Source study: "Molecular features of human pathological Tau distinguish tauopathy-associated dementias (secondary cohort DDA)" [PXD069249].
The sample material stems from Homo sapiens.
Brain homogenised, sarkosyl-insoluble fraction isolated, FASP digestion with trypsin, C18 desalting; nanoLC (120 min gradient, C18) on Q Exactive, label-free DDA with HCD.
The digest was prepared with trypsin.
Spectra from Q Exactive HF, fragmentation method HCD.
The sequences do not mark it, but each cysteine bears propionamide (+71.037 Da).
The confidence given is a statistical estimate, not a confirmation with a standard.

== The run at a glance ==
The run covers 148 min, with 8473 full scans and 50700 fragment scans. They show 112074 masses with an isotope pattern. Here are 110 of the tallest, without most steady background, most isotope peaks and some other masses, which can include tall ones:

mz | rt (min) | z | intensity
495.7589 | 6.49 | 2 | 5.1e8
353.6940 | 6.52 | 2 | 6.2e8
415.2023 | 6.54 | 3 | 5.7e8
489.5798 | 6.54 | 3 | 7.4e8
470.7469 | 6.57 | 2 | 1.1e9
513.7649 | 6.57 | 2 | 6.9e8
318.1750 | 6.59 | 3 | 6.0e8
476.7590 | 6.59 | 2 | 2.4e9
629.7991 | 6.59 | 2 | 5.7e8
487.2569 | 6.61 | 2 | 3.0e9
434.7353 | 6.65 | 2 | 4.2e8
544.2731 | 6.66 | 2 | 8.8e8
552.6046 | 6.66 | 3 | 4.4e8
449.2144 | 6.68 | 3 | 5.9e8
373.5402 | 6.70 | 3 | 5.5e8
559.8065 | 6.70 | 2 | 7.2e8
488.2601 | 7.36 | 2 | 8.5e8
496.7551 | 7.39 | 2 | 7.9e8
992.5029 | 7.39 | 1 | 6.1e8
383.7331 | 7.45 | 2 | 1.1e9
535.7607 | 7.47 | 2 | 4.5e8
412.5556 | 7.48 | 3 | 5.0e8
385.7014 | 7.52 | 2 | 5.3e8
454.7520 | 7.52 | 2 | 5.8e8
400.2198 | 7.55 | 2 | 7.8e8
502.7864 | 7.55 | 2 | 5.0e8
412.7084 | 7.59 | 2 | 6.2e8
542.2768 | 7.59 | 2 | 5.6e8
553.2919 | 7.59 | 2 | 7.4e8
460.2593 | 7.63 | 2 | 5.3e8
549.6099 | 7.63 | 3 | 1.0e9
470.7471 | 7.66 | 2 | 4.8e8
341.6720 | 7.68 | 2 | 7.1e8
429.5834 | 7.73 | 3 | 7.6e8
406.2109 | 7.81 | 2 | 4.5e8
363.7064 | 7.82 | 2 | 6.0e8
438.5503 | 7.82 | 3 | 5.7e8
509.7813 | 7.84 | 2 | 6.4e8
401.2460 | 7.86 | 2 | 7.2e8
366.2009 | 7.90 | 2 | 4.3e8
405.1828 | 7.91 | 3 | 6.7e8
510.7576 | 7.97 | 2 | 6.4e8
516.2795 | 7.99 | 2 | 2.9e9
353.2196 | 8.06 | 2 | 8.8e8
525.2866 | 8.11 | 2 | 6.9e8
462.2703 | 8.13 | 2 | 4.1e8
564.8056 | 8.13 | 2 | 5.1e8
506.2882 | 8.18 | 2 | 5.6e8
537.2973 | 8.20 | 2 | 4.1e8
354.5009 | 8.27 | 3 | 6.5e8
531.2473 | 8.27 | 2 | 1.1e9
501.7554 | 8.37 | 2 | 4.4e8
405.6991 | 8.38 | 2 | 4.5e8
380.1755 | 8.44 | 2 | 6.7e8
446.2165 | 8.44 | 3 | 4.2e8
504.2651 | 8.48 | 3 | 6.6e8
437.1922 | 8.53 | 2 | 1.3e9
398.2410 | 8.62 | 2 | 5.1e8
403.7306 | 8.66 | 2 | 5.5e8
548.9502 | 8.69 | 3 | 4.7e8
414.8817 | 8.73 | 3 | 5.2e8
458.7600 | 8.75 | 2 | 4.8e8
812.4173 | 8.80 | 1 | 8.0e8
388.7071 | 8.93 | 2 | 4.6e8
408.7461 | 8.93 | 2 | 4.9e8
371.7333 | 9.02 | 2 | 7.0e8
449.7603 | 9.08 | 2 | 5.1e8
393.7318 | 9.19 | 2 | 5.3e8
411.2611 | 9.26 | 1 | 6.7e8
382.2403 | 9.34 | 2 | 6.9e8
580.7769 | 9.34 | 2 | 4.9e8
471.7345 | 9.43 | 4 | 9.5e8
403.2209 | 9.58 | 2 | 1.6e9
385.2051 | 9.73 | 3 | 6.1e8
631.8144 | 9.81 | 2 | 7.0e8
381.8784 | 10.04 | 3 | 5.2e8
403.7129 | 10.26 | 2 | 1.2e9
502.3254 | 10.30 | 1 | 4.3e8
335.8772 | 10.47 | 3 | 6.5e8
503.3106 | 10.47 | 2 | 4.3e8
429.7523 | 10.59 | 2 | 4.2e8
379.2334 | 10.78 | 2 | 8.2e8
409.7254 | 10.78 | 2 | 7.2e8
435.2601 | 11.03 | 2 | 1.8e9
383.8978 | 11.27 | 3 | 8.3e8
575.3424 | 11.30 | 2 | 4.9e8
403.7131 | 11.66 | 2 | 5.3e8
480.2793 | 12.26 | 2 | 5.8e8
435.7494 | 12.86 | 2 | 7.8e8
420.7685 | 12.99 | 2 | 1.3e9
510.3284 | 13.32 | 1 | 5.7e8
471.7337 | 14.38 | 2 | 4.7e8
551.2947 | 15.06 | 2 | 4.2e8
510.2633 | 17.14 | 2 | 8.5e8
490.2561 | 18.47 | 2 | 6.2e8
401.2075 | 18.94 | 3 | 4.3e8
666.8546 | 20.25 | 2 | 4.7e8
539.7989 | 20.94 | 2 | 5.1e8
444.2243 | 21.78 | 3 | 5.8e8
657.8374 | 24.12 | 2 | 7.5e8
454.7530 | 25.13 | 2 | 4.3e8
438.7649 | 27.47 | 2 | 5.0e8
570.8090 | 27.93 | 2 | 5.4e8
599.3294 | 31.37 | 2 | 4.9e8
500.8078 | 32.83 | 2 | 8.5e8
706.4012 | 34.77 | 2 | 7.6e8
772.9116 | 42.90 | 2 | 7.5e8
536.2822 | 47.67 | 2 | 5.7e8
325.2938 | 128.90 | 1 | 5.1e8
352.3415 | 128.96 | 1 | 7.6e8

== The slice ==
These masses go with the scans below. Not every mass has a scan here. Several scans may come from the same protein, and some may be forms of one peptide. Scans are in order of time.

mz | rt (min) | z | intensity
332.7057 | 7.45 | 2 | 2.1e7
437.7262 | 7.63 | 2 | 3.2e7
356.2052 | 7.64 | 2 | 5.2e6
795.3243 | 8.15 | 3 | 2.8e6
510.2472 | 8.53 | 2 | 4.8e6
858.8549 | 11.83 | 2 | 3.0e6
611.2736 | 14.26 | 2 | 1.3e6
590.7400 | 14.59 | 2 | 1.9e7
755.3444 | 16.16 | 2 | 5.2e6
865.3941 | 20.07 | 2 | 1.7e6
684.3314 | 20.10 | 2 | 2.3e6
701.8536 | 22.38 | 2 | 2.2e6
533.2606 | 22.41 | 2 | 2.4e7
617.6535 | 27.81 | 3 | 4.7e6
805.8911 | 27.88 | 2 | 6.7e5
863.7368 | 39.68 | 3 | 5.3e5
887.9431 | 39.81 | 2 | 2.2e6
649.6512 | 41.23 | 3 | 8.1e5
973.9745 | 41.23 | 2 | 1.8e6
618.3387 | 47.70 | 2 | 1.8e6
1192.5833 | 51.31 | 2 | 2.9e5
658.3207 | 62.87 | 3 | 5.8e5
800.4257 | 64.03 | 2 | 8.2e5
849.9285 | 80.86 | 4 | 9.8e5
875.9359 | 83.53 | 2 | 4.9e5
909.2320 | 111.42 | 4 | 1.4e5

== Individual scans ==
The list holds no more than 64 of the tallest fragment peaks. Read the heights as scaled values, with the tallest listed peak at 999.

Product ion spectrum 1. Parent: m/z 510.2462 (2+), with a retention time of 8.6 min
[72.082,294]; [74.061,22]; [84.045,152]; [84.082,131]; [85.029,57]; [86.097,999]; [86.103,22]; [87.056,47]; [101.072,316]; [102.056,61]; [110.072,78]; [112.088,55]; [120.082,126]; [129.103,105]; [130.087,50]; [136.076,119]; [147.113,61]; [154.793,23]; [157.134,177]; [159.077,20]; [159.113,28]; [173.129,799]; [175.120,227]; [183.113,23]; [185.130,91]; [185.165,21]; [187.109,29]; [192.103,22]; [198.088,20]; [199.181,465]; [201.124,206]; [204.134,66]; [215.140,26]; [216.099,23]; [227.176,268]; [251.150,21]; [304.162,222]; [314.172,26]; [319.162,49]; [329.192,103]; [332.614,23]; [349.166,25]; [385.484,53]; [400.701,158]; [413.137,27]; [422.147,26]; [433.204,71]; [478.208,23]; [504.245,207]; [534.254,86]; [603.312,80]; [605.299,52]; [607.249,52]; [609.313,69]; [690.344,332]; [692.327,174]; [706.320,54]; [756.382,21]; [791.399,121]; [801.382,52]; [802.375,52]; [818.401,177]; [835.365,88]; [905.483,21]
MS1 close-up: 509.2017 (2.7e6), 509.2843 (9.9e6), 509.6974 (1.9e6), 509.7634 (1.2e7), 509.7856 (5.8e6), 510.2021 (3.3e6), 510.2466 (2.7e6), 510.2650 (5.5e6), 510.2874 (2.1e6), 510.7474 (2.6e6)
Assignment: ALEVEECR
Probability correct: 0.99
Protein: Basement membrane-specific heparan sulfate proteoglycan core protein (HSPG2, P98160)
Fragment matches: {"immonium V": 72.08, "immonium E-H2O": 84.05, "immonium L/I": 86.10, "immonium E": 102.06, "immonium R-NH3": 112.09, "a2": 157.13, "y1": 175.12, "b2": 185.13, "b3": 314.17, "y2": 349.17, "y3": 478.21, "y4": 607.25, "y5": 706.32, "y6": 835.37}

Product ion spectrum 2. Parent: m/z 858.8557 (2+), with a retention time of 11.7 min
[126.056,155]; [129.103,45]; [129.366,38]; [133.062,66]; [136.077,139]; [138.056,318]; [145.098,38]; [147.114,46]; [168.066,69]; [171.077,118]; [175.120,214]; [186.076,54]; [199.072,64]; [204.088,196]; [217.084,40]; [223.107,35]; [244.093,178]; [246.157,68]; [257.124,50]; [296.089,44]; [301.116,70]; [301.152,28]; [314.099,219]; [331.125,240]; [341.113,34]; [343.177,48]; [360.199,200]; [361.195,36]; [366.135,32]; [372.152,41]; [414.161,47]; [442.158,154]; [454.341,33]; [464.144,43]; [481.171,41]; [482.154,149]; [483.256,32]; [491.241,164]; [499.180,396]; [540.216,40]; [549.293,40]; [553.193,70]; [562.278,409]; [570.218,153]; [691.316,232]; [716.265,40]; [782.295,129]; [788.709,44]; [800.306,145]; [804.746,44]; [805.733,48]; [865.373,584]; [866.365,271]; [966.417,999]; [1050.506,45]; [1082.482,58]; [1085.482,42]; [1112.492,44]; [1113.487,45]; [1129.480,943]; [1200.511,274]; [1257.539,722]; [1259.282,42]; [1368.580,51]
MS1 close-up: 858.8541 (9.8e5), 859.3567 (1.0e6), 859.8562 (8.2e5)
Assignment: ESDQGAYTCEAMNAR
Probability correct: 0.99
Protein: Basement membrane-specific heparan sulfate proteoglycan core protein (HSPG2, P98160)
Fragment matches: {"immonium Y": 136.08, "y1": 175.12, "b2-H2O": 199.07, "b2": 217.08, "DQ internal": 244.09, "y2": 246.16, "QGA internal": 257.12, "DQG internal": 301.12, "b3-H2O": 314.10, "SDQ internal": 331.13, "y3-NH3": 343.18, "y3": 360.20, "DQGA internal": 372.15, "b4-H2O": 442.16, "y4": 491.24, "b5-H2O": 499.18, "y5": 562.28, "b6-H2O": 570.22, "y6": 691.32, "y7": 865.37, "y8": 966.42, "y9": 1129.48, "y10": 1200.51, "y11": 1257.54, "y12-NH3": 1368.58}

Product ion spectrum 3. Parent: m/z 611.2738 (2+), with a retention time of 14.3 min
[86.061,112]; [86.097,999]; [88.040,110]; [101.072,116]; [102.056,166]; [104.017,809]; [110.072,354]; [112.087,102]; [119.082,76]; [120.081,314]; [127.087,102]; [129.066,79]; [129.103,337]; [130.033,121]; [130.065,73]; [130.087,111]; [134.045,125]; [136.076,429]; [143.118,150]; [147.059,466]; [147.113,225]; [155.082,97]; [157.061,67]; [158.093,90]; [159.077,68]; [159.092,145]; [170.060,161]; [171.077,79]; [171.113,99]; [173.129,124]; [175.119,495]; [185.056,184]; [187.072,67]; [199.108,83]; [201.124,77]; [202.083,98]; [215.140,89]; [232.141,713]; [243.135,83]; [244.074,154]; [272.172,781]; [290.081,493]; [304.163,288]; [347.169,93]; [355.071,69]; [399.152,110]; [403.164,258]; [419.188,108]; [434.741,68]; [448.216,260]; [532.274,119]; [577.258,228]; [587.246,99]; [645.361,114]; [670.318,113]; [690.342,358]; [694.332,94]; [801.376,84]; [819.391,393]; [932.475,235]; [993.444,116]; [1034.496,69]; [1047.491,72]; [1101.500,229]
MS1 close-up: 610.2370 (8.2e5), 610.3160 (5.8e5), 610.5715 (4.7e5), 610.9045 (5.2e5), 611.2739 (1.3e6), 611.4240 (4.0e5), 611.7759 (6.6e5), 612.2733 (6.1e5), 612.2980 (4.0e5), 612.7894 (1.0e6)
Assignment: CDLELETN[Deamidated]GR
Probability correct: 0.99
Protein: Protein-glutamine gamma-glutamyltransferase 2 (TGM2, P21980)
Fragment matches: {"immonium L/I": 86.10, "immonium D": 88.04, "immonium E": 102.06, "immonium R-NH3": 112.09, "a1": 147.06, "y1-NH3": 158.09, "y1": 175.12, "y2": 232.14, "b2": 290.08, "y3": 347.17, "b3": 403.16, "y4": 448.22, "y5": 577.26, "y6": 690.34, "y7-H2O": 801.38, "y7": 819.39, "y8": 932.48, "y9": 1047.49}

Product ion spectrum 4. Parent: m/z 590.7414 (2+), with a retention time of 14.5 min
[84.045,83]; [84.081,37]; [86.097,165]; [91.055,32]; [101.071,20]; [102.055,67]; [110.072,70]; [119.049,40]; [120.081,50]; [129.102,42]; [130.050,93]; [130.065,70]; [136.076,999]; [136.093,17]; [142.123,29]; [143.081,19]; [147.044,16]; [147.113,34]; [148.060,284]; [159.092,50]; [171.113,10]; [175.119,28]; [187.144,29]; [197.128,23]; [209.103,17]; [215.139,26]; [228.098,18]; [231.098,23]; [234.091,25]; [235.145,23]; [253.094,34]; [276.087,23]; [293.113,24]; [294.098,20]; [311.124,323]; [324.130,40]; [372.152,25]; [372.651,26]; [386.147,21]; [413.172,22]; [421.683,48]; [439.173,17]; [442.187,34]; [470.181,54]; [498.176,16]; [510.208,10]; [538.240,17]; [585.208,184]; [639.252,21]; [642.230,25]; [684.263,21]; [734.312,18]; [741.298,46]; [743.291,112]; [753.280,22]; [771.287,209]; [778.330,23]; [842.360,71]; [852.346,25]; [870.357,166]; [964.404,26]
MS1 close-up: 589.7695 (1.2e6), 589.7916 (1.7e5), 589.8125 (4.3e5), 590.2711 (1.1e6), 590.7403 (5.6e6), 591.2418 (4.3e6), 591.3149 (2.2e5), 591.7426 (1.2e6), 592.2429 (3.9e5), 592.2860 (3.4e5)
Assignment: SCAHDWVYE
Probability correct: 0.99
Protein: Isoform 3 of Nucleoside diphosphate kinase B (NME2, P22392-2) (or a close relative)
Fragment matches: {"immonium E-H2O": 84.05, "immonium E": 102.06, "immonium H": 110.07, "y1-H2O": 130.05, "immonium Y": 136.08, "y1": 148.06, "immonium W": 159.09, "AH internal": 209.10, "a2": 234.09, "HD internal": 253.09, "y2-H2O": 293.11, "y2": 311.12, "AHD internal": 324.13, "b6++": 386.15, "HDW internal": 439.17, "a4": 442.19, "b4": 470.18, "CAHD internal": 498.18, "AHDW internal": 510.21, "HDWV internal": 538.24, "b5": 585.21, "a6": 743.29, "b6-H2O": 753.28, "b6": 771.29, "a7": 842.36, "b7-H2O": 852.35, "b7": 870.36}

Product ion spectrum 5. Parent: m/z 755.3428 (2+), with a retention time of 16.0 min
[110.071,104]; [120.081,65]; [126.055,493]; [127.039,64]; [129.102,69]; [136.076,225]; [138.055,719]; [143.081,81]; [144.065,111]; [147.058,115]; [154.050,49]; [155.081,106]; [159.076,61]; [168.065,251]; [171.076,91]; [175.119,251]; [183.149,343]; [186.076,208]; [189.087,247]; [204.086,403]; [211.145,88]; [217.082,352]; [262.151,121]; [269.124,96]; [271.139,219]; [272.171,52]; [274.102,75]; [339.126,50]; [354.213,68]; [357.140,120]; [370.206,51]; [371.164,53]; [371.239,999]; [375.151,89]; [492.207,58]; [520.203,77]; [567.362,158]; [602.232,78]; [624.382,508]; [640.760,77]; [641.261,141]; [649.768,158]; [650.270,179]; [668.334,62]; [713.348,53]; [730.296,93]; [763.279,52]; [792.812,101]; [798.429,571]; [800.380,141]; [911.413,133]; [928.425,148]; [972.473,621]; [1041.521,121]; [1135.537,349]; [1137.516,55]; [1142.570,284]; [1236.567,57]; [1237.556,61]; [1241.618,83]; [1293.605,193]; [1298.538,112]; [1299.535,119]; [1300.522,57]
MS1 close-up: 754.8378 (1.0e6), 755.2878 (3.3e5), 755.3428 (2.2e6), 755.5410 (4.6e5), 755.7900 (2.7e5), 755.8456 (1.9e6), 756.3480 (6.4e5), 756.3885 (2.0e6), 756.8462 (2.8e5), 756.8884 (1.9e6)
Assignment: SEGTYCCGPVPVR
Probability correct: 0.99
Protein: Protein-glutamine gamma-glutamyltransferase 2 (TGM2, P21980)
Fragment matches: {"immonium Y": 136.08, "GP internal": 155.08, "GT internal": 159.08, "y1": 175.12, "a2": 189.09, "b2": 217.08, "b3": 274.10, "y3-NH3": 354.21, "b4-H2O": 357.14, "y3": 371.24, "b4": 375.15, "b5-H2O": 520.20, "y5": 567.36, "y6": 624.38, "y7": 798.43, "y8": 972.47, "y9": 1135.54, "y11": 1293.61}

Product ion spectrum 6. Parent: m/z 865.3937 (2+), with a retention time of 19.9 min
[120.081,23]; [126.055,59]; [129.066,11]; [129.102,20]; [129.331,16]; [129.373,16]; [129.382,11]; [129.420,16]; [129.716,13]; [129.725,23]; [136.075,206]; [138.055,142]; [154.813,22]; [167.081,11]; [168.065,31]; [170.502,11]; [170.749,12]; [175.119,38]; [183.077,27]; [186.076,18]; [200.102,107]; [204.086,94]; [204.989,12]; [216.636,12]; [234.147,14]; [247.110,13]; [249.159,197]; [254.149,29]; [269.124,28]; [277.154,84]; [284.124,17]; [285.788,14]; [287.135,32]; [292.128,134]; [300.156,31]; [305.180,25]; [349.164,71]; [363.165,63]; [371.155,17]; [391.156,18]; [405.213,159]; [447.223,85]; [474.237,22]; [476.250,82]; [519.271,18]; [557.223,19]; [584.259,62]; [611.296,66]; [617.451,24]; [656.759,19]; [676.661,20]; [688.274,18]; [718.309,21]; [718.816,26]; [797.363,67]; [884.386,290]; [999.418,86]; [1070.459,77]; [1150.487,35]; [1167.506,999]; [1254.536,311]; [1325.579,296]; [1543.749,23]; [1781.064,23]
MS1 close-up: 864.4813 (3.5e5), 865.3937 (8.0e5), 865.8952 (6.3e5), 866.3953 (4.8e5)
Assignment: LYQASPADSGEYVCR
Probability correct: 0.99
Protein: Basement membrane-specific heparan sulfate proteoglycan core protein (HSPG2, P98160)
Fragment matches: {"immonium Y": 136.08, "y1": 175.12, "QA internal": 200.10, "a2": 249.16, "QAS-H2O internal": 269.12, "b2": 277.15, "PAD internal": 284.12, "QAS internal": 287.14, "YQ internal": 292.13, "y2": 349.16, "YQA internal": 363.17, "SPAD internal": 371.16, "b3": 405.21, "b4": 476.25, "PADSGE internal": 557.22, "y10++": 584.26, "y4": 611.30, "y13-H2O++": 718.31, "y13-NH3++": 718.82, "y6": 797.36, "y7": 884.39, "y8": 999.42, "y9": 1070.46, "y10-NH3": 1150.49, "y10": 1167.51, "y11": 1254.54, "y12": 1325.58}

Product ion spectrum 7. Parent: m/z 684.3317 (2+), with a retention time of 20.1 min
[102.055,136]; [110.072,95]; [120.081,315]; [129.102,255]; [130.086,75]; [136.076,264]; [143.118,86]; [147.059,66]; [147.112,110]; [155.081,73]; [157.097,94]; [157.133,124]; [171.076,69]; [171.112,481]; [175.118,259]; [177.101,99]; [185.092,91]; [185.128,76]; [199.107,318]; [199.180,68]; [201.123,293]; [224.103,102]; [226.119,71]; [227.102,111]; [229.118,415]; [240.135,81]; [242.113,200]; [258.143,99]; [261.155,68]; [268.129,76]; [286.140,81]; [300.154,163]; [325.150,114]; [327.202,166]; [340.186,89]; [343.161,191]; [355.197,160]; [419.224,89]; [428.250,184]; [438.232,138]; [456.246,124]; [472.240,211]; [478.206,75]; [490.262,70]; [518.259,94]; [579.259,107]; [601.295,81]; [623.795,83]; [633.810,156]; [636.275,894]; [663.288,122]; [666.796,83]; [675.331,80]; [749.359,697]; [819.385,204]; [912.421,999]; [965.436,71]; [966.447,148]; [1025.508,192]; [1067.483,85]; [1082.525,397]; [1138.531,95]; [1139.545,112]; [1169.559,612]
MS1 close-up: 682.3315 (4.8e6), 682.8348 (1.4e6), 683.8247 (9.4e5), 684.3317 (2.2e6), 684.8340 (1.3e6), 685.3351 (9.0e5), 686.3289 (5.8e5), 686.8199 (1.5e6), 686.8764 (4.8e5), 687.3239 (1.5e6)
Assignment: TPSGLYLGTCER
Probability correct: 0.90
Protein: Basement membrane-specific heparan sulfate proteoglycan core protein (HSPG2, P98160)
Fragment matches: {"immonium E": 102.06, "immonium Y": 136.08, "PS-CO internal": 157.10, "a2": 171.11, "y1": 175.12, "PS internal": 185.09, "b2": 199.11, "PSG-H2O internal": 224.10, "PSG internal": 242.11, "a3": 258.14, "b3-H2O": 268.13, "b3": 286.14, "b4-H2O": 325.15, "b4": 343.16, "PSGL internal": 355.20, "a5": 428.25, "b5-H2O": 438.23, "b5": 456.25, "y3": 478.21, "PSGLY internal": 518.26, "y4": 579.26, "b6-H2O": 601.30, "y11++": 633.81, "y5": 636.28, "precursor-H2O++": 675.33, "y6": 749.36, "y7": 912.42, "y8": 1025.51, "y9": 1082.53, "y10": 1169.56}

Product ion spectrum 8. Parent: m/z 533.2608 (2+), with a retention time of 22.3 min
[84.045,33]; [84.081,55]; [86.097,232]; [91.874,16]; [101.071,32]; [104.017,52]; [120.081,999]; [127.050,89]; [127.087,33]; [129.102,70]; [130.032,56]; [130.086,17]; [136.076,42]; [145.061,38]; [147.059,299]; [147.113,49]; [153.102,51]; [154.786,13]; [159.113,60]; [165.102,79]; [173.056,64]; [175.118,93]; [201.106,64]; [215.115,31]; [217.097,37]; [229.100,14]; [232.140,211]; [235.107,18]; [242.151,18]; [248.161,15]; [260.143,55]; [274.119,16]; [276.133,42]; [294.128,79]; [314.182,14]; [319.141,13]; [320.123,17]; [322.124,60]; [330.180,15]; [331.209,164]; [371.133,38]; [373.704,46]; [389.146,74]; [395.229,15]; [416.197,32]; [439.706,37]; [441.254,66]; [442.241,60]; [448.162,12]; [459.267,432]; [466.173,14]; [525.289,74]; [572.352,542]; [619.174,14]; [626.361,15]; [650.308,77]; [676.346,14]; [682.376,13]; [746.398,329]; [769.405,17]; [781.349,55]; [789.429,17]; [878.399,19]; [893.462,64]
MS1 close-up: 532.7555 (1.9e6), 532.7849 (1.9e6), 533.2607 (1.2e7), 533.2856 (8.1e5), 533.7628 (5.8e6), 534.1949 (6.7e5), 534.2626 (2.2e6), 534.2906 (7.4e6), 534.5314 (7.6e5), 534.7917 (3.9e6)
Assignment: GDFCIQVGR
Probability correct: 0.99
Protein: Isoform 3 of Nucleoside diphosphate kinase B (NME2, P22392-2) (or a close relative)
Fragment matches: {"immonium Q-NH3": 84.05, "immonium L/I": 86.10, "immonium Q": 101.07, "immonium F": 120.08, "a2": 145.06, "b2": 173.06, "y1": 175.12, "y2-NH3": 215.12, "y2": 232.14, "IQ internal": 242.15, "FC-CO internal": 294.13, "y3-NH3": 314.18, "b3": 320.12, "FC internal": 322.12, "y3": 331.21, "y6++": 373.70, "CIQ internal": 416.20, "y4-H2O": 441.25, "y4-NH3": 442.24, "y4": 459.27, "y5": 572.35, "y6": 746.40, "y7": 893.46}

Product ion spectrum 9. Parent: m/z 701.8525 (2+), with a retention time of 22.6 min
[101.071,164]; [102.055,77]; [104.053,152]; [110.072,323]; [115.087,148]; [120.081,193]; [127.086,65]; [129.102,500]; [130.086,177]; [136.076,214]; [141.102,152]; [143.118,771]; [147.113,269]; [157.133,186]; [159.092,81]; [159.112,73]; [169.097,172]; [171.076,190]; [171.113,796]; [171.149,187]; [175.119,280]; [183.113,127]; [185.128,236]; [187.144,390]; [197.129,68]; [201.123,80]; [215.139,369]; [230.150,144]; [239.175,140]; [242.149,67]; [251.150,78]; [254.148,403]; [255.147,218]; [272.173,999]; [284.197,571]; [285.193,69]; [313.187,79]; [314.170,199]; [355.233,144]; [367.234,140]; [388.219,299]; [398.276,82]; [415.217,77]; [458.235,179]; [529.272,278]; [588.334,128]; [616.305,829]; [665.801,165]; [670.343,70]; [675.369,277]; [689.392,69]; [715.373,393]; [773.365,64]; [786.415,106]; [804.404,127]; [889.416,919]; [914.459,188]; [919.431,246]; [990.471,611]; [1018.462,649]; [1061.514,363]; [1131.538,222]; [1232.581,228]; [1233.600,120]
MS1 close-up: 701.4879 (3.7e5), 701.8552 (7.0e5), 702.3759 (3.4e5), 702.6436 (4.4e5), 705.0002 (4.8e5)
Assignment: AVTLECVSAGEPR
Probability correct: 0.99
Protein: Basement membrane-specific heparan sulfate proteoglycan core protein (HSPG2, P98160)
Fragment matches: {"immonium E": 102.06, "a2": 143.12, "b2": 171.11, "y1": 175.12, "VT-H2O internal": 183.11, "TL-CO internal": 187.14, "TL-H2O internal": 197.13, "VT internal": 201.12, "TL internal": 215.14, "b3-H2O": 254.15, "y2-NH3": 255.15, "y2": 272.17, "b4-H2O": 367.23, "y4": 458.24, "y5": 529.27, "y6": 616.31, "y7": 715.37, "y8": 889.42, "y9": 1018.46, "b11": 1131.54}

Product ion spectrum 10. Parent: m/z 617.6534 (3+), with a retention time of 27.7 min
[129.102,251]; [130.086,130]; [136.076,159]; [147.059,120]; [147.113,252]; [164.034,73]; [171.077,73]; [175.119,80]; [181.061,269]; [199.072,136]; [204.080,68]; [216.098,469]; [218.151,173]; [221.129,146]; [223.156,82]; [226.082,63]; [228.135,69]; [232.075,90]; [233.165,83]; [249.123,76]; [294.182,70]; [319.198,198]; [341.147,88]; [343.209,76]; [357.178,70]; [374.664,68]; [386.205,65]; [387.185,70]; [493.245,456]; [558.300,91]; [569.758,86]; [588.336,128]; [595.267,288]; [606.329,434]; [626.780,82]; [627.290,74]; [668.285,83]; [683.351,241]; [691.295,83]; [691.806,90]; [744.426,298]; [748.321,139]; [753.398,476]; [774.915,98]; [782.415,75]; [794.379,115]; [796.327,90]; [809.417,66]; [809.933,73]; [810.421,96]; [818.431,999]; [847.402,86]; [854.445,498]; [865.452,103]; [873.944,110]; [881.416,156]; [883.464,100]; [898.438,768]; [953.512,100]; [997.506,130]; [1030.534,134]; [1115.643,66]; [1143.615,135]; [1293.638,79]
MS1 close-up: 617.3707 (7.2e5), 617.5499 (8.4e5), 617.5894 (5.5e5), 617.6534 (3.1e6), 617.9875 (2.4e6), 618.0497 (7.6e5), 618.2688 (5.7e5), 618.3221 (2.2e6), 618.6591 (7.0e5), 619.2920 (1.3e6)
Assignment: SQSVRPGADVTFICTAK
Probability correct: 0.99
Protein: Basement membrane-specific heparan sulfate proteoglycan core protein (HSPG2, P98160)
Fragment matches: {"y1-H2O": 129.10, "y1-NH3": 130.09, "y1": 147.11, "b2-NH3": 199.07, "b2": 216.10, "y2": 218.15, "TF-CO internal": 221.13, "TF internal": 249.12, "y3": 319.20, "PGAD internal": 341.15, "SVR internal": 343.21, "ADVT internal": 387.19, "y4": 493.25, "b5": 558.30, "y5": 606.33, "y6": 753.40, "y14++": 774.92, "y15++": 818.43, "y7": 854.45, "y16-NH3++": 873.94, "b9-NH3": 881.42, "b9": 898.44, "y8": 953.51, "b10": 997.51}

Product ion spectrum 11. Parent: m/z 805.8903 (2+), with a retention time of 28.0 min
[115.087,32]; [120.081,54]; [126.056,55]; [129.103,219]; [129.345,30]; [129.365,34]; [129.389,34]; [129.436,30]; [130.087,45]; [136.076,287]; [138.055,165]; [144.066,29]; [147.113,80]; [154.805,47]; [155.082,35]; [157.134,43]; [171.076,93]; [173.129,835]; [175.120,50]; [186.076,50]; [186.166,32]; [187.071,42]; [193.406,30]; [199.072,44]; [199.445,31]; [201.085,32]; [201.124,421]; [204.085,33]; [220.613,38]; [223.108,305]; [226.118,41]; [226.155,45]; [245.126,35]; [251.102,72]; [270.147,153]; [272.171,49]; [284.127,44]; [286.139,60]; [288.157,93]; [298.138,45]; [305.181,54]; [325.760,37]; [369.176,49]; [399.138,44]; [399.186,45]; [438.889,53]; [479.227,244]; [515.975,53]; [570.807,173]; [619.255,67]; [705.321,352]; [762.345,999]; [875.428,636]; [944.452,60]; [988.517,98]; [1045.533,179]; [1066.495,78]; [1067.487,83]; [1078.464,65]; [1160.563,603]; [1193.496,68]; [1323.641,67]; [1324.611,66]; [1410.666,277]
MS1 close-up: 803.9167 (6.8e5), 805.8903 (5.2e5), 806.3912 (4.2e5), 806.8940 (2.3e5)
Assignment: TVSYN[Deamidated]GILGPECGTK
Probability correct: 0.99
Protein: Protein-glutamine gamma-glutamyltransferase 2 (TGM2, P21980)
Fragment matches: {"y1-H2O": 129.10, "y1-NH3": 130.09, "immonium Y": 136.08, "y1": 147.11, "GP internal": 155.08, "a2": 173.13, "b2": 201.12, "SY-CO internal": 223.11, "SY internal": 251.10, "b3-H2O": 270.15, "N[Deamidated]GI internal": 286.14, "b3": 288.16, "y3": 305.18, "y4": 479.23, "y6": 705.32, "y7": 762.35, "y8": 875.43, "y9": 988.52, "y10": 1045.53, "y11": 1160.56, "y12": 1323.64, "y13": 1410.67}

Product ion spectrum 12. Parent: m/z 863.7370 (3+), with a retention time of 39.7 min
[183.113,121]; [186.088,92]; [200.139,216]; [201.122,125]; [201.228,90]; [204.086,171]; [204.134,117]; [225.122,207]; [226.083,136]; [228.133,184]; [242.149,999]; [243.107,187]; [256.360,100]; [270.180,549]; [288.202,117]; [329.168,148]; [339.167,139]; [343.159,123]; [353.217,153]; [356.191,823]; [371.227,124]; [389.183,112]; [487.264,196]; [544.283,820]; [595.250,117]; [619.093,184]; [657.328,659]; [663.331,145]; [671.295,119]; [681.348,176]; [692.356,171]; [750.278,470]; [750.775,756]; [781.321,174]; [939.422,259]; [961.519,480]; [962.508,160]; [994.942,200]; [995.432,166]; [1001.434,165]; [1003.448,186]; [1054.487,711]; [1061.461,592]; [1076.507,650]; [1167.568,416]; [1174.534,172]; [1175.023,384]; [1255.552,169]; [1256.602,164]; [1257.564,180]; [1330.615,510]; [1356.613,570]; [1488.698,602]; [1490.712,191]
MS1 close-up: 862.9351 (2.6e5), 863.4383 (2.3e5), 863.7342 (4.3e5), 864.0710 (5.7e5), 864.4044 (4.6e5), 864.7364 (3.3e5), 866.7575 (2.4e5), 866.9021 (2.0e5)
Assignment: IQNLDQSCQGTYICQAHGPWGK
Probability correct: 0.99
Protein: Basement membrane-specific heparan sulfate proteoglycan core protein (HSPG2, P98160)
Fragment matches: {"QG internal": 186.09, "NL-CO internal": 200.14, "y2": 204.13, "b2-NH3": 225.12, "NL internal": 228.13, "b2": 242.15, "QN internal": 243.11, "b3-NH3": 339.17, "NLD internal": 343.16, "b3": 356.19, "y4": 487.26, "y5": 544.28, "y6": 681.35, "y16++": 939.42, "y17-NH3++": 994.94, "y17++": 1003.45, "y9": 1054.49, "y10": 1167.57, "y20++": 1174.53, "y11": 1330.62, "y13": 1488.70}

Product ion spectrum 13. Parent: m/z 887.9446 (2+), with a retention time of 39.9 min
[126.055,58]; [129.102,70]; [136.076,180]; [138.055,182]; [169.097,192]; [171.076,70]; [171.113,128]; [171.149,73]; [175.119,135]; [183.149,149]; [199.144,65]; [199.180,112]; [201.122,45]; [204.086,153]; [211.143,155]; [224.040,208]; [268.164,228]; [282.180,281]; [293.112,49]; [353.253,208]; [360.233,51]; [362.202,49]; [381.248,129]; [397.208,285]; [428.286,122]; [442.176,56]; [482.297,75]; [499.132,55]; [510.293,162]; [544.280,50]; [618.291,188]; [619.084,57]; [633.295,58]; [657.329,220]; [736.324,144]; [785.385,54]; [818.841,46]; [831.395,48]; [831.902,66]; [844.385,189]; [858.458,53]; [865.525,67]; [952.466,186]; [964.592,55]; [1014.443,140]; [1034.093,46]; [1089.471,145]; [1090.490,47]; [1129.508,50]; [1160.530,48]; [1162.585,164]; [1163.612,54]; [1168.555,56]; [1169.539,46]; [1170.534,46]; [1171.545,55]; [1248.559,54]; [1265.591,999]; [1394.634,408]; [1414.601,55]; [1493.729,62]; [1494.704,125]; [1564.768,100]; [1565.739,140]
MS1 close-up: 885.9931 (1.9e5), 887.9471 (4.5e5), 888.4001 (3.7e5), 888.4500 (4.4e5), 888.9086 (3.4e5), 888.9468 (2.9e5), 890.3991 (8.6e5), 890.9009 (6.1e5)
Assignment: LPAVEPTDQAQYLCR
Probability correct: 0.99
Protein: Basement membrane-specific heparan sulfate proteoglycan core protein (HSPG2, P98160)
Fragment matches: {"immonium Y": 136.08, "y1": 175.12, "a2": 183.15, "b2": 211.14, "PAV internal": 268.16, "b3": 282.18, "a4": 353.25, "b4": 381.25, "PAVE internal": 397.21, "a5": 482.30, "b5": 510.29, "y10++": 633.30, "y14++": 831.40, "y14++ isotope": 831.90, "y7": 952.47, "y9": 1168.56, "y10-NH3": 1248.56, "y10": 1265.59, "y11": 1394.63, "y12": 1493.73}

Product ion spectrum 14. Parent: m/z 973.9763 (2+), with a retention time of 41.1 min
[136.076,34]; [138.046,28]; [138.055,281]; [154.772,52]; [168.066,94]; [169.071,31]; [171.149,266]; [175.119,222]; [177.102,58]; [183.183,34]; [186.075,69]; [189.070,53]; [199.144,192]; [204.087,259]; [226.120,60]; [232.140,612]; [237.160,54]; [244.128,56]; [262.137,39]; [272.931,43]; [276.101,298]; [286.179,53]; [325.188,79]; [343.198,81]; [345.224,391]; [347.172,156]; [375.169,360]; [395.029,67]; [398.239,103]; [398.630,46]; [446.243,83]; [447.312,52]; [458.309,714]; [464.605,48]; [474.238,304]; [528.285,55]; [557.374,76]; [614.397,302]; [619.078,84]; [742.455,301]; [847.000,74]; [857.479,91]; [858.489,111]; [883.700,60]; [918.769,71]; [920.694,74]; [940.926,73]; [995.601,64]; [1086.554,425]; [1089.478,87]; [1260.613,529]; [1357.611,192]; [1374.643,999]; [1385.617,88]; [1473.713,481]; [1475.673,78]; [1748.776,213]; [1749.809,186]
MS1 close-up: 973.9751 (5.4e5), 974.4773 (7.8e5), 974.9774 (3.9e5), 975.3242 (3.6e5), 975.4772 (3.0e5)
Assignment: VVSGMVNCNDDQGVLLGR
Probability correct: 0.99
Protein: Protein-glutamine gamma-glutamyltransferase 2 (TGM2, P21980)
Fragment matches: {"a2": 171.15, "y1": 175.12, "GM internal": 189.07, "b2": 199.14, "VSG-H2O internal": 226.12, "y2": 232.14, "VSG internal": 244.13, "SGM internal": 276.10, "b3": 286.18, "b4-H2O": 325.19, "b4": 343.20, "y3": 345.22, "VSGM internal": 375.17, "QGVL internal": 398.24, "a5": 446.24, "y4": 458.31, "b5": 474.24, "y5": 557.37, "y6": 614.40, "y7": 742.46, "y8": 857.48, "y10": 1086.55, "y11": 1260.61, "y12-NH3": 1357.61, "y12": 1374.64, "y13": 1473.71}

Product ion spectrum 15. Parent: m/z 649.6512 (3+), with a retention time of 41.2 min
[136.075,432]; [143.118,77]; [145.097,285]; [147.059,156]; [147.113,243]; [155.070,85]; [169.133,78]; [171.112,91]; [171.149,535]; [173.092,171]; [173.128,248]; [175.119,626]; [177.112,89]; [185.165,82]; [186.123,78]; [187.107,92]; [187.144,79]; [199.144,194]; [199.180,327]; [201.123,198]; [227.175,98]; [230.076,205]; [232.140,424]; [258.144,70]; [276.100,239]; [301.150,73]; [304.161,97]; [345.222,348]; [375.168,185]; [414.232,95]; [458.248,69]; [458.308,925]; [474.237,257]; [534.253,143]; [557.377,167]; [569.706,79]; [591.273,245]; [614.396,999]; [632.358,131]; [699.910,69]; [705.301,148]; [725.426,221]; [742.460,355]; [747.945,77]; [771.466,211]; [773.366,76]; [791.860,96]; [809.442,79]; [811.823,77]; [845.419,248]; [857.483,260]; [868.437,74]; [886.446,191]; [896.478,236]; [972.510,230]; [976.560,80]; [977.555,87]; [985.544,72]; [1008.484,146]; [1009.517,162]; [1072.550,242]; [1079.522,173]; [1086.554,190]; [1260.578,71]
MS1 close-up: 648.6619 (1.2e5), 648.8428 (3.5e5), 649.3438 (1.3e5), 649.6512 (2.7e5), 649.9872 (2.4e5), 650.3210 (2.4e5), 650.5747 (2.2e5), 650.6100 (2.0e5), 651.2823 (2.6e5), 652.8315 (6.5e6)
The same neutral mass as scan 14, in a different charge state and at about the same time. Recurring here: that scan's y2, y3, y4, y5, y6, y7, y8 and y10.
Assignment: VVSGMVNCNDDQGVLLGR
Probability correct: 0.99
Protein: Protein-glutamine gamma-glutamyltransferase 2 (TGM2, P21980)
Fragment matches: {"LG-CO internal": 143.12, "LG internal": 171.11, "a2": 171.15, "y1": 175.12, "VS internal": 187.11, "b2": 199.14, "LL-CO internal": 199.18, "LL internal": 227.18, "ND internal": 230.08, "y2": 232.14, "SGM internal": 276.10, "y3": 345.22, "VSGM internal": 375.17, "y4": 458.31, "b5": 474.24, "y5": 557.38, "y6": 614.40, "y7-NH3": 725.43, "y7": 742.46, "y8": 857.48, "y9": 972.51, "y10": 1086.55}

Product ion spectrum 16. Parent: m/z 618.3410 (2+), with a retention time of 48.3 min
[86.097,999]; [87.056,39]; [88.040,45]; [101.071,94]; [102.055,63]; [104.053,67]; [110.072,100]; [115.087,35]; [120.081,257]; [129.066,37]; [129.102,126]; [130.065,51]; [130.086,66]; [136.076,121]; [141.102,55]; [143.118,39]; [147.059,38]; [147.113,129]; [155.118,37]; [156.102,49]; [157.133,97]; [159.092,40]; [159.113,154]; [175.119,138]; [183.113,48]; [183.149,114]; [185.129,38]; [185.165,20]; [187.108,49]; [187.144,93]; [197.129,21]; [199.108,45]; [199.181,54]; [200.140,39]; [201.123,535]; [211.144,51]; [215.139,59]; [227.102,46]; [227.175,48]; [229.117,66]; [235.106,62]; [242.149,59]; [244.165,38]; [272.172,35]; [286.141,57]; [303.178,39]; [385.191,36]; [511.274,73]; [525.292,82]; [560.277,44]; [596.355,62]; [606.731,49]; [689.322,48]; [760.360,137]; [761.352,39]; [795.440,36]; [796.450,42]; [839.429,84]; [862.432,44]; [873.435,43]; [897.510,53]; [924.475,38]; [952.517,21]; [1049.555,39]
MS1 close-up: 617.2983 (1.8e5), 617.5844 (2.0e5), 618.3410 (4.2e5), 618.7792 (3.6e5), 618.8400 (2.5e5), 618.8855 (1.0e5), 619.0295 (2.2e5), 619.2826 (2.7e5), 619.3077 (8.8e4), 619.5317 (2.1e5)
Assignment: SVPLCILYEK
Probability correct: 0.90
Protein: Protein-glutamine gamma-glutamyltransferase 2 (TGM2, P21980)
Fragment matches: {"immonium L/I": 86.10, "immonium E": 102.06, "y1-H2O": 129.10, "y1-NH3": 130.09, "immonium Y": 136.08, "y1": 147.11, "a2": 159.11, "b2": 187.11, "PLC internal": 385.19, "y8++": 525.29, "y6": 839.43, "y7": 952.52, "y8": 1049.56}

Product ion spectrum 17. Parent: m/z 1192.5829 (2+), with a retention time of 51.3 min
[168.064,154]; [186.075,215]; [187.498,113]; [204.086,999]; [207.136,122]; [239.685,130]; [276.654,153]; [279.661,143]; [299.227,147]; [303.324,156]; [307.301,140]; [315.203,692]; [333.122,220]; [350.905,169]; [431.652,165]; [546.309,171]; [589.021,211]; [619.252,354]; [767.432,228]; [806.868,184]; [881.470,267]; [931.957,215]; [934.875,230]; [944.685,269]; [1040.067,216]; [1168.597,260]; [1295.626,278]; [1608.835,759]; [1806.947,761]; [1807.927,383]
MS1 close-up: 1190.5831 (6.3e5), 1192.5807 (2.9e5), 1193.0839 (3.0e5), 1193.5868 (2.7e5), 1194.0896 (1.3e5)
Assignment: CSATGSPTPTLEWTGGPGGQLPAK
Probability correct: 0.90
Protein: Basement membrane-specific heparan sulfate proteoglycan core protein (HSPG2, P98160)
Fragment matches: {"y3": 315.20, "b3": 333.12, "y8": 767.43, "y10": 881.47, "y12": 1168.60, "y16": 1608.84, "y18": 1806.95}

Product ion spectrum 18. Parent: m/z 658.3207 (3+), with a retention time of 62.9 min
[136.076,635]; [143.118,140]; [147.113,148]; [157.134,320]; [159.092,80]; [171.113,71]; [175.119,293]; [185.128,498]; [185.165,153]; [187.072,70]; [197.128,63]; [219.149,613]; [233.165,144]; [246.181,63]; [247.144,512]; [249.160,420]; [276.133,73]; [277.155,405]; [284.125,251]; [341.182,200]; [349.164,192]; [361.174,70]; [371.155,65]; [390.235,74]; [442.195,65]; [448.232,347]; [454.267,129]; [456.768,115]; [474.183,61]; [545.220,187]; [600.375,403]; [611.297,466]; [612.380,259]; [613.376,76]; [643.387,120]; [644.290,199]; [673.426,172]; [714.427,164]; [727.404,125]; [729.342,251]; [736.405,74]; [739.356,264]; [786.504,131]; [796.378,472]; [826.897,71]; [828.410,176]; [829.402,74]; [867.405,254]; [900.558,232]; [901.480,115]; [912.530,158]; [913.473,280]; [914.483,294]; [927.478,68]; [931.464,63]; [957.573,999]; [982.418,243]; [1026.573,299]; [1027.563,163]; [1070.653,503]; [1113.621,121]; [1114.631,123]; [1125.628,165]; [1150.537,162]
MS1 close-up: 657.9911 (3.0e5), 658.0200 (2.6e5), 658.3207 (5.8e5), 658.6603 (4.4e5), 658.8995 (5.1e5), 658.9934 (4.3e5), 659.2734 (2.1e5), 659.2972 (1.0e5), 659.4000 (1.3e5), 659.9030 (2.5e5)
Assignment: LYIFQASPADAGQYVCR
Probability correct: 0.90
Protein: Basement membrane-specific heparan sulfate proteoglycan core protein (HSPG2, P98160)
Fragment matches: {"immonium Y": 136.08, "y1": 175.12, "a2": 249.16, "b2": 277.16, "PAD internal": 284.13, "y2": 349.16, "SPAD internal": 371.16, "b3": 390.24, "y3": 448.23, "y4": 611.30, "b6": 736.41, "y5": 739.36, "y6": 796.38, "y7": 867.41, "y10": 1150.54}
Probably mixed in: VFIGNLNTLVVK (2+), giving y1 147.11, y2 246.18, b2 247.14, y6 673.43, y7 786.50, y9 957.57, y10 1070.65

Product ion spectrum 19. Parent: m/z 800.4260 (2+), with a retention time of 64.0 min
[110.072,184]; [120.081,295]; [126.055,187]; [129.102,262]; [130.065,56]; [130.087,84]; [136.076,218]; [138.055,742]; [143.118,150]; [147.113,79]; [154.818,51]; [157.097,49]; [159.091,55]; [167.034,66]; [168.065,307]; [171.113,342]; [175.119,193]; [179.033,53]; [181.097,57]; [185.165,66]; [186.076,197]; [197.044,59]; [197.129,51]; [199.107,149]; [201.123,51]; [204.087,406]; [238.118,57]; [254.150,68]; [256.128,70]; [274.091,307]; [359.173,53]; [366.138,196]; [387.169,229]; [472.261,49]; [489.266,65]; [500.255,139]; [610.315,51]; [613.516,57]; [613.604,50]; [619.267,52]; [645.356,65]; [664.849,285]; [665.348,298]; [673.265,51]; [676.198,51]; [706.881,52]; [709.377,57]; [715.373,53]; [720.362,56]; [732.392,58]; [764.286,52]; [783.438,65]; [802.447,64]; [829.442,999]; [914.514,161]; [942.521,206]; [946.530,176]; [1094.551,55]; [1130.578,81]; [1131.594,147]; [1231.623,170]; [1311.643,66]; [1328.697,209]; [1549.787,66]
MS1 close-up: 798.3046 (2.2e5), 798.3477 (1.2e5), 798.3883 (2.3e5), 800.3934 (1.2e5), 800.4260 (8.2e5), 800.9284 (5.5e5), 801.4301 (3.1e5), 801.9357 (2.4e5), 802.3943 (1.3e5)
Assignment: GLTPTGMLPSGVLS[Formyl]GGK
Probability correct: 0.85
Protein: Protein phosphatase 3 catalytic subunit alpha (PPP3CA, Q08209)
Fragment matches: {"y1-H2O": 129.10, "y1-NH3": 130.09, "a2": 143.12, "y1": 147.11, "b2": 171.11, "PTG-H2O internal": 238.12, "b3-H2O": 254.15, "PTG internal": 256.13, "PTGM internal": 387.17, "y5": 489.27, "PTGML internal": 500.26, "y7": 645.36, "y14++": 664.85, "y14++ isotope": 665.35, "y15++": 715.37, "y8": 732.39, "y9": 829.44, "y10": 942.52, "y12": 1130.58, "y13": 1231.62, "y14": 1328.70}

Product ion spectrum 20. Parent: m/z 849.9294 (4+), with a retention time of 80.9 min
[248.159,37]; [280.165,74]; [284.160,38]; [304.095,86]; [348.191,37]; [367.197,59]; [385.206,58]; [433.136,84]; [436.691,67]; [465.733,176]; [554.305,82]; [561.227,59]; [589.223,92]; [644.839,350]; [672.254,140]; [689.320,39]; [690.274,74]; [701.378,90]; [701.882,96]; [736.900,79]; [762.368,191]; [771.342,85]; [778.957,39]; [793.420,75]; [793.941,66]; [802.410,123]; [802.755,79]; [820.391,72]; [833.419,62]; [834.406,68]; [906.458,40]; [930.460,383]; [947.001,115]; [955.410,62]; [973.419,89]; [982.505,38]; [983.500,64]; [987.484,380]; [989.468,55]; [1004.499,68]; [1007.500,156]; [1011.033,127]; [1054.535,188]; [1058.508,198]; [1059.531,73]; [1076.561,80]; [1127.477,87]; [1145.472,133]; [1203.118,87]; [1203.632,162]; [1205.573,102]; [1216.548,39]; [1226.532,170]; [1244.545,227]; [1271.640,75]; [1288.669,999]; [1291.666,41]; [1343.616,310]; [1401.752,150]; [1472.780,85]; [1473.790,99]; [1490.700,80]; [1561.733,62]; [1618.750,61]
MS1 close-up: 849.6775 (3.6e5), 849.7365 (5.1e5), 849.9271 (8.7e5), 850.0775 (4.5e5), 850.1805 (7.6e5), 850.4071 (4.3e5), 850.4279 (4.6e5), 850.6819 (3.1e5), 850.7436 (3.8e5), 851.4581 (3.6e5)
Assignment: CEEGVTVTTPSLSGAGSYLALPALTNTHHELR via the M+1 peak
Probability correct: 0.90
Protein: Basement membrane-specific heparan sulfate proteoglycan core protein (HSPG2, P98160)
Fragment matches: {"b2": 304.10, "YLA internal": 348.19, "PSLS internal": 385.21, "b3": 433.14, "y4": 554.31, "a5": 561.23, "b5": 589.22, "y11++": 644.84, "b6-H2O": 672.25, "b6": 690.27, "y12++": 701.38, "y12++ isotope": 701.88, "y13++": 736.90, "b7-H2O": 771.34, "y23+++": 802.41, "y7": 906.46, "y17++": 947.00, "b9-H2O": 973.42, "y18++": 982.51, "y8": 1007.50, "y19++": 1011.03, "y20++": 1054.54, "y23++": 1203.12, "y11-NH3": 1271.64, "y11": 1288.67, "y12": 1401.75, "y13": 1472.78, "y29-NH3++": 1473.79}

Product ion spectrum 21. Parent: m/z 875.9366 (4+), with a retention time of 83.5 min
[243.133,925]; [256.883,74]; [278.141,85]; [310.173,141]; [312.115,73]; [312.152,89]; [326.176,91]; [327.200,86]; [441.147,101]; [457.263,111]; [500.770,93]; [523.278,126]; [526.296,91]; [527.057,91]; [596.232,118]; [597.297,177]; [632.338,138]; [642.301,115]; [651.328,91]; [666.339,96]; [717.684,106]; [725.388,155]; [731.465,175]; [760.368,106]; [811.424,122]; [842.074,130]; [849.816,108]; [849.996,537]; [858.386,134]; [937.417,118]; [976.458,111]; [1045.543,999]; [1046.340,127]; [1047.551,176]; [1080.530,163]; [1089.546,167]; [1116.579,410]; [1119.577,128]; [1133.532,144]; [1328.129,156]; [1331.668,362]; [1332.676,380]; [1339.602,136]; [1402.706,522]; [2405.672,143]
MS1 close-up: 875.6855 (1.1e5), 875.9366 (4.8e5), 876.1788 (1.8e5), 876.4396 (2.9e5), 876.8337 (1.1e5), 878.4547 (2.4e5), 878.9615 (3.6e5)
Assignment: IESSSASLAN[Deamidated]GHTLDLNCLVASQAPHTITWYK via the M+1 peak
Probability correct: 0.70
Close rivals: IESSSASLANGHTLDLN[Deamidated]CLVASQAPHTITWYK via the M+1 peak [0.15]; IESSSASLANGHTLDLNCLVASQAPHTITWYK via the M+2 peak [0.05]
The 1 Da shift has two readings: isotope or deamidation.
Protein: Basement membrane-specific heparan sulfate proteoglycan core protein (HSPG2, P98160)
Fragment matches (top candidate): {"b2": 243.13, "y2": 310.17, "b3-H2O": 312.15, "y8++": 523.28, "y4": 597.30, "y11++": 666.34, "y6": 811.42, "y8": 1045.54, "y9": 1116.58, "y11": 1331.67, "y11 isotope": 1332.68, "y12": 1402.71}

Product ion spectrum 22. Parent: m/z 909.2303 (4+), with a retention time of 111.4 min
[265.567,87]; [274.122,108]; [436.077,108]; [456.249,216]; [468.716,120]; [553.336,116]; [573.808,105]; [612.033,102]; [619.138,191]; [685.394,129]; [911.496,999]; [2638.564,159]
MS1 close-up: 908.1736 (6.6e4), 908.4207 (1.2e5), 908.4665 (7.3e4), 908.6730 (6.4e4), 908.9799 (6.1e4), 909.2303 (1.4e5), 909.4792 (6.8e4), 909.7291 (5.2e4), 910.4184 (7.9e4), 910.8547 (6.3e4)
Assignment: CVASNAYGVAQSVVNLSVHGPPTVSVLPEGPVWVK via the M+2 peak
Probability correct: 0.55
Protein: Basement membrane-specific heparan sulfate proteoglycan core protein (HSPG2, P98160), if the peptide is right
Fragment matches: {"b2": 274.12, "y8++": 456.25, "y6": 685.39, "y8": 911.50}

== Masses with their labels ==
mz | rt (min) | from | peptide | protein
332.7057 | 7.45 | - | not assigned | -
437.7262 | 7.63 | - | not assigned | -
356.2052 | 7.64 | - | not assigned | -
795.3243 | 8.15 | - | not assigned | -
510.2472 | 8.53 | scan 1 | ALEVEECR | HSPG2
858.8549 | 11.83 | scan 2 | ESDQGAYTCEAMNAR | HSPG2
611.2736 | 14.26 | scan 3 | CDLELETN[Deamidated]GR | TGM2
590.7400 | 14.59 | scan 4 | SCAHDWVYE | NME2 (or a close relative)
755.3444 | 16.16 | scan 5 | SEGTYCCGPVPVR | TGM2
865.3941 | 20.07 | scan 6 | LYQASPADSGEYVCR | HSPG2
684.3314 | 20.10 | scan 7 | TPSGLYLGTCER | HSPG2
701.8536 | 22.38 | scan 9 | AVTLECVSAGEPR | HSPG2
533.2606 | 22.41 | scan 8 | GDFCIQVGR | NME2 (or a close relative)
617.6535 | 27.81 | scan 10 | SQSVRPGADVTFICTAK | HSPG2
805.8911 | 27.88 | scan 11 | TVSYN[Deamidated]GILGPECGTK | TGM2
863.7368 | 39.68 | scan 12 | IQNLDQSCQGTYICQAHGPWGK | HSPG2
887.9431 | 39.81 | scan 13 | LPAVEPTDQAQYLCR | HSPG2
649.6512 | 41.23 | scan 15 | VVSGMVNCNDDQGVLLGR | TGM2
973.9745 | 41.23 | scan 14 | VVSGMVNCNDDQGVLLGR | TGM2
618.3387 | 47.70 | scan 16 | SVPLCILYEK | TGM2
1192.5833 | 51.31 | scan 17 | CSATGSPTPTLEWTGGPGGQLPAK | HSPG2
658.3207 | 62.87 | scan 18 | LYIFQASPADAGQYVCR | HSPG2
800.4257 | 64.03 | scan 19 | GLTPTGMLPSGVLS[Formyl]GGK | PPP3CA
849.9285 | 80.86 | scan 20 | CEEGVTVTTPSLSGAGSYLALPALTNTHHELR via the M+1 peak | HSPG2
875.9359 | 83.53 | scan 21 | IESSSASLAN[Deamidated]GHTLDLNCLVASQAPHTITWYK via the M+1 peak (uncertain) | HSPG2
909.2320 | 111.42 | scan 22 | CVASNAYGVAQSVVNLSVHGPPTVSVLPEGPVWVK via the M+2 peak (uncertain) | HSPG2, if the peptide is right

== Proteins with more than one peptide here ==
- Scans 1, 2, 6, 7, 9, 10, 12, 13, 17, 18, 20 and 21: 12 peptides of Basement membrane-specific heparan sulfate proteoglycan core protein (HSPG2, P98160). These scans cover residues 471-485, 1147-1158, 1524-1531, 1780-1796, 1887-1910, 1920-1934, 2296-2312, 2394-2408, 2538-2569, 3129-3141, 3453-3474 and 3921-3952 of its 4391 residues. Scan 22 may belong here too.
- Scans 3, 5, 11, 14, 15 and 16: 5 peptides of Protein-glutamine gamma-glutamyltransferase 2 (TGM2, P21980). These scans cover residues 10-19, 223-240, 365-377, 513-527 and 541-550 of its 687 residues.
- Scans 4 and 8: 2 peptides of Isoform 3 of Nucleoside diphosphate kinase B (NME2, P22392-2). These scans cover residues 106-114 and 259-267 of its 267 residues. Each could also come from a close relative.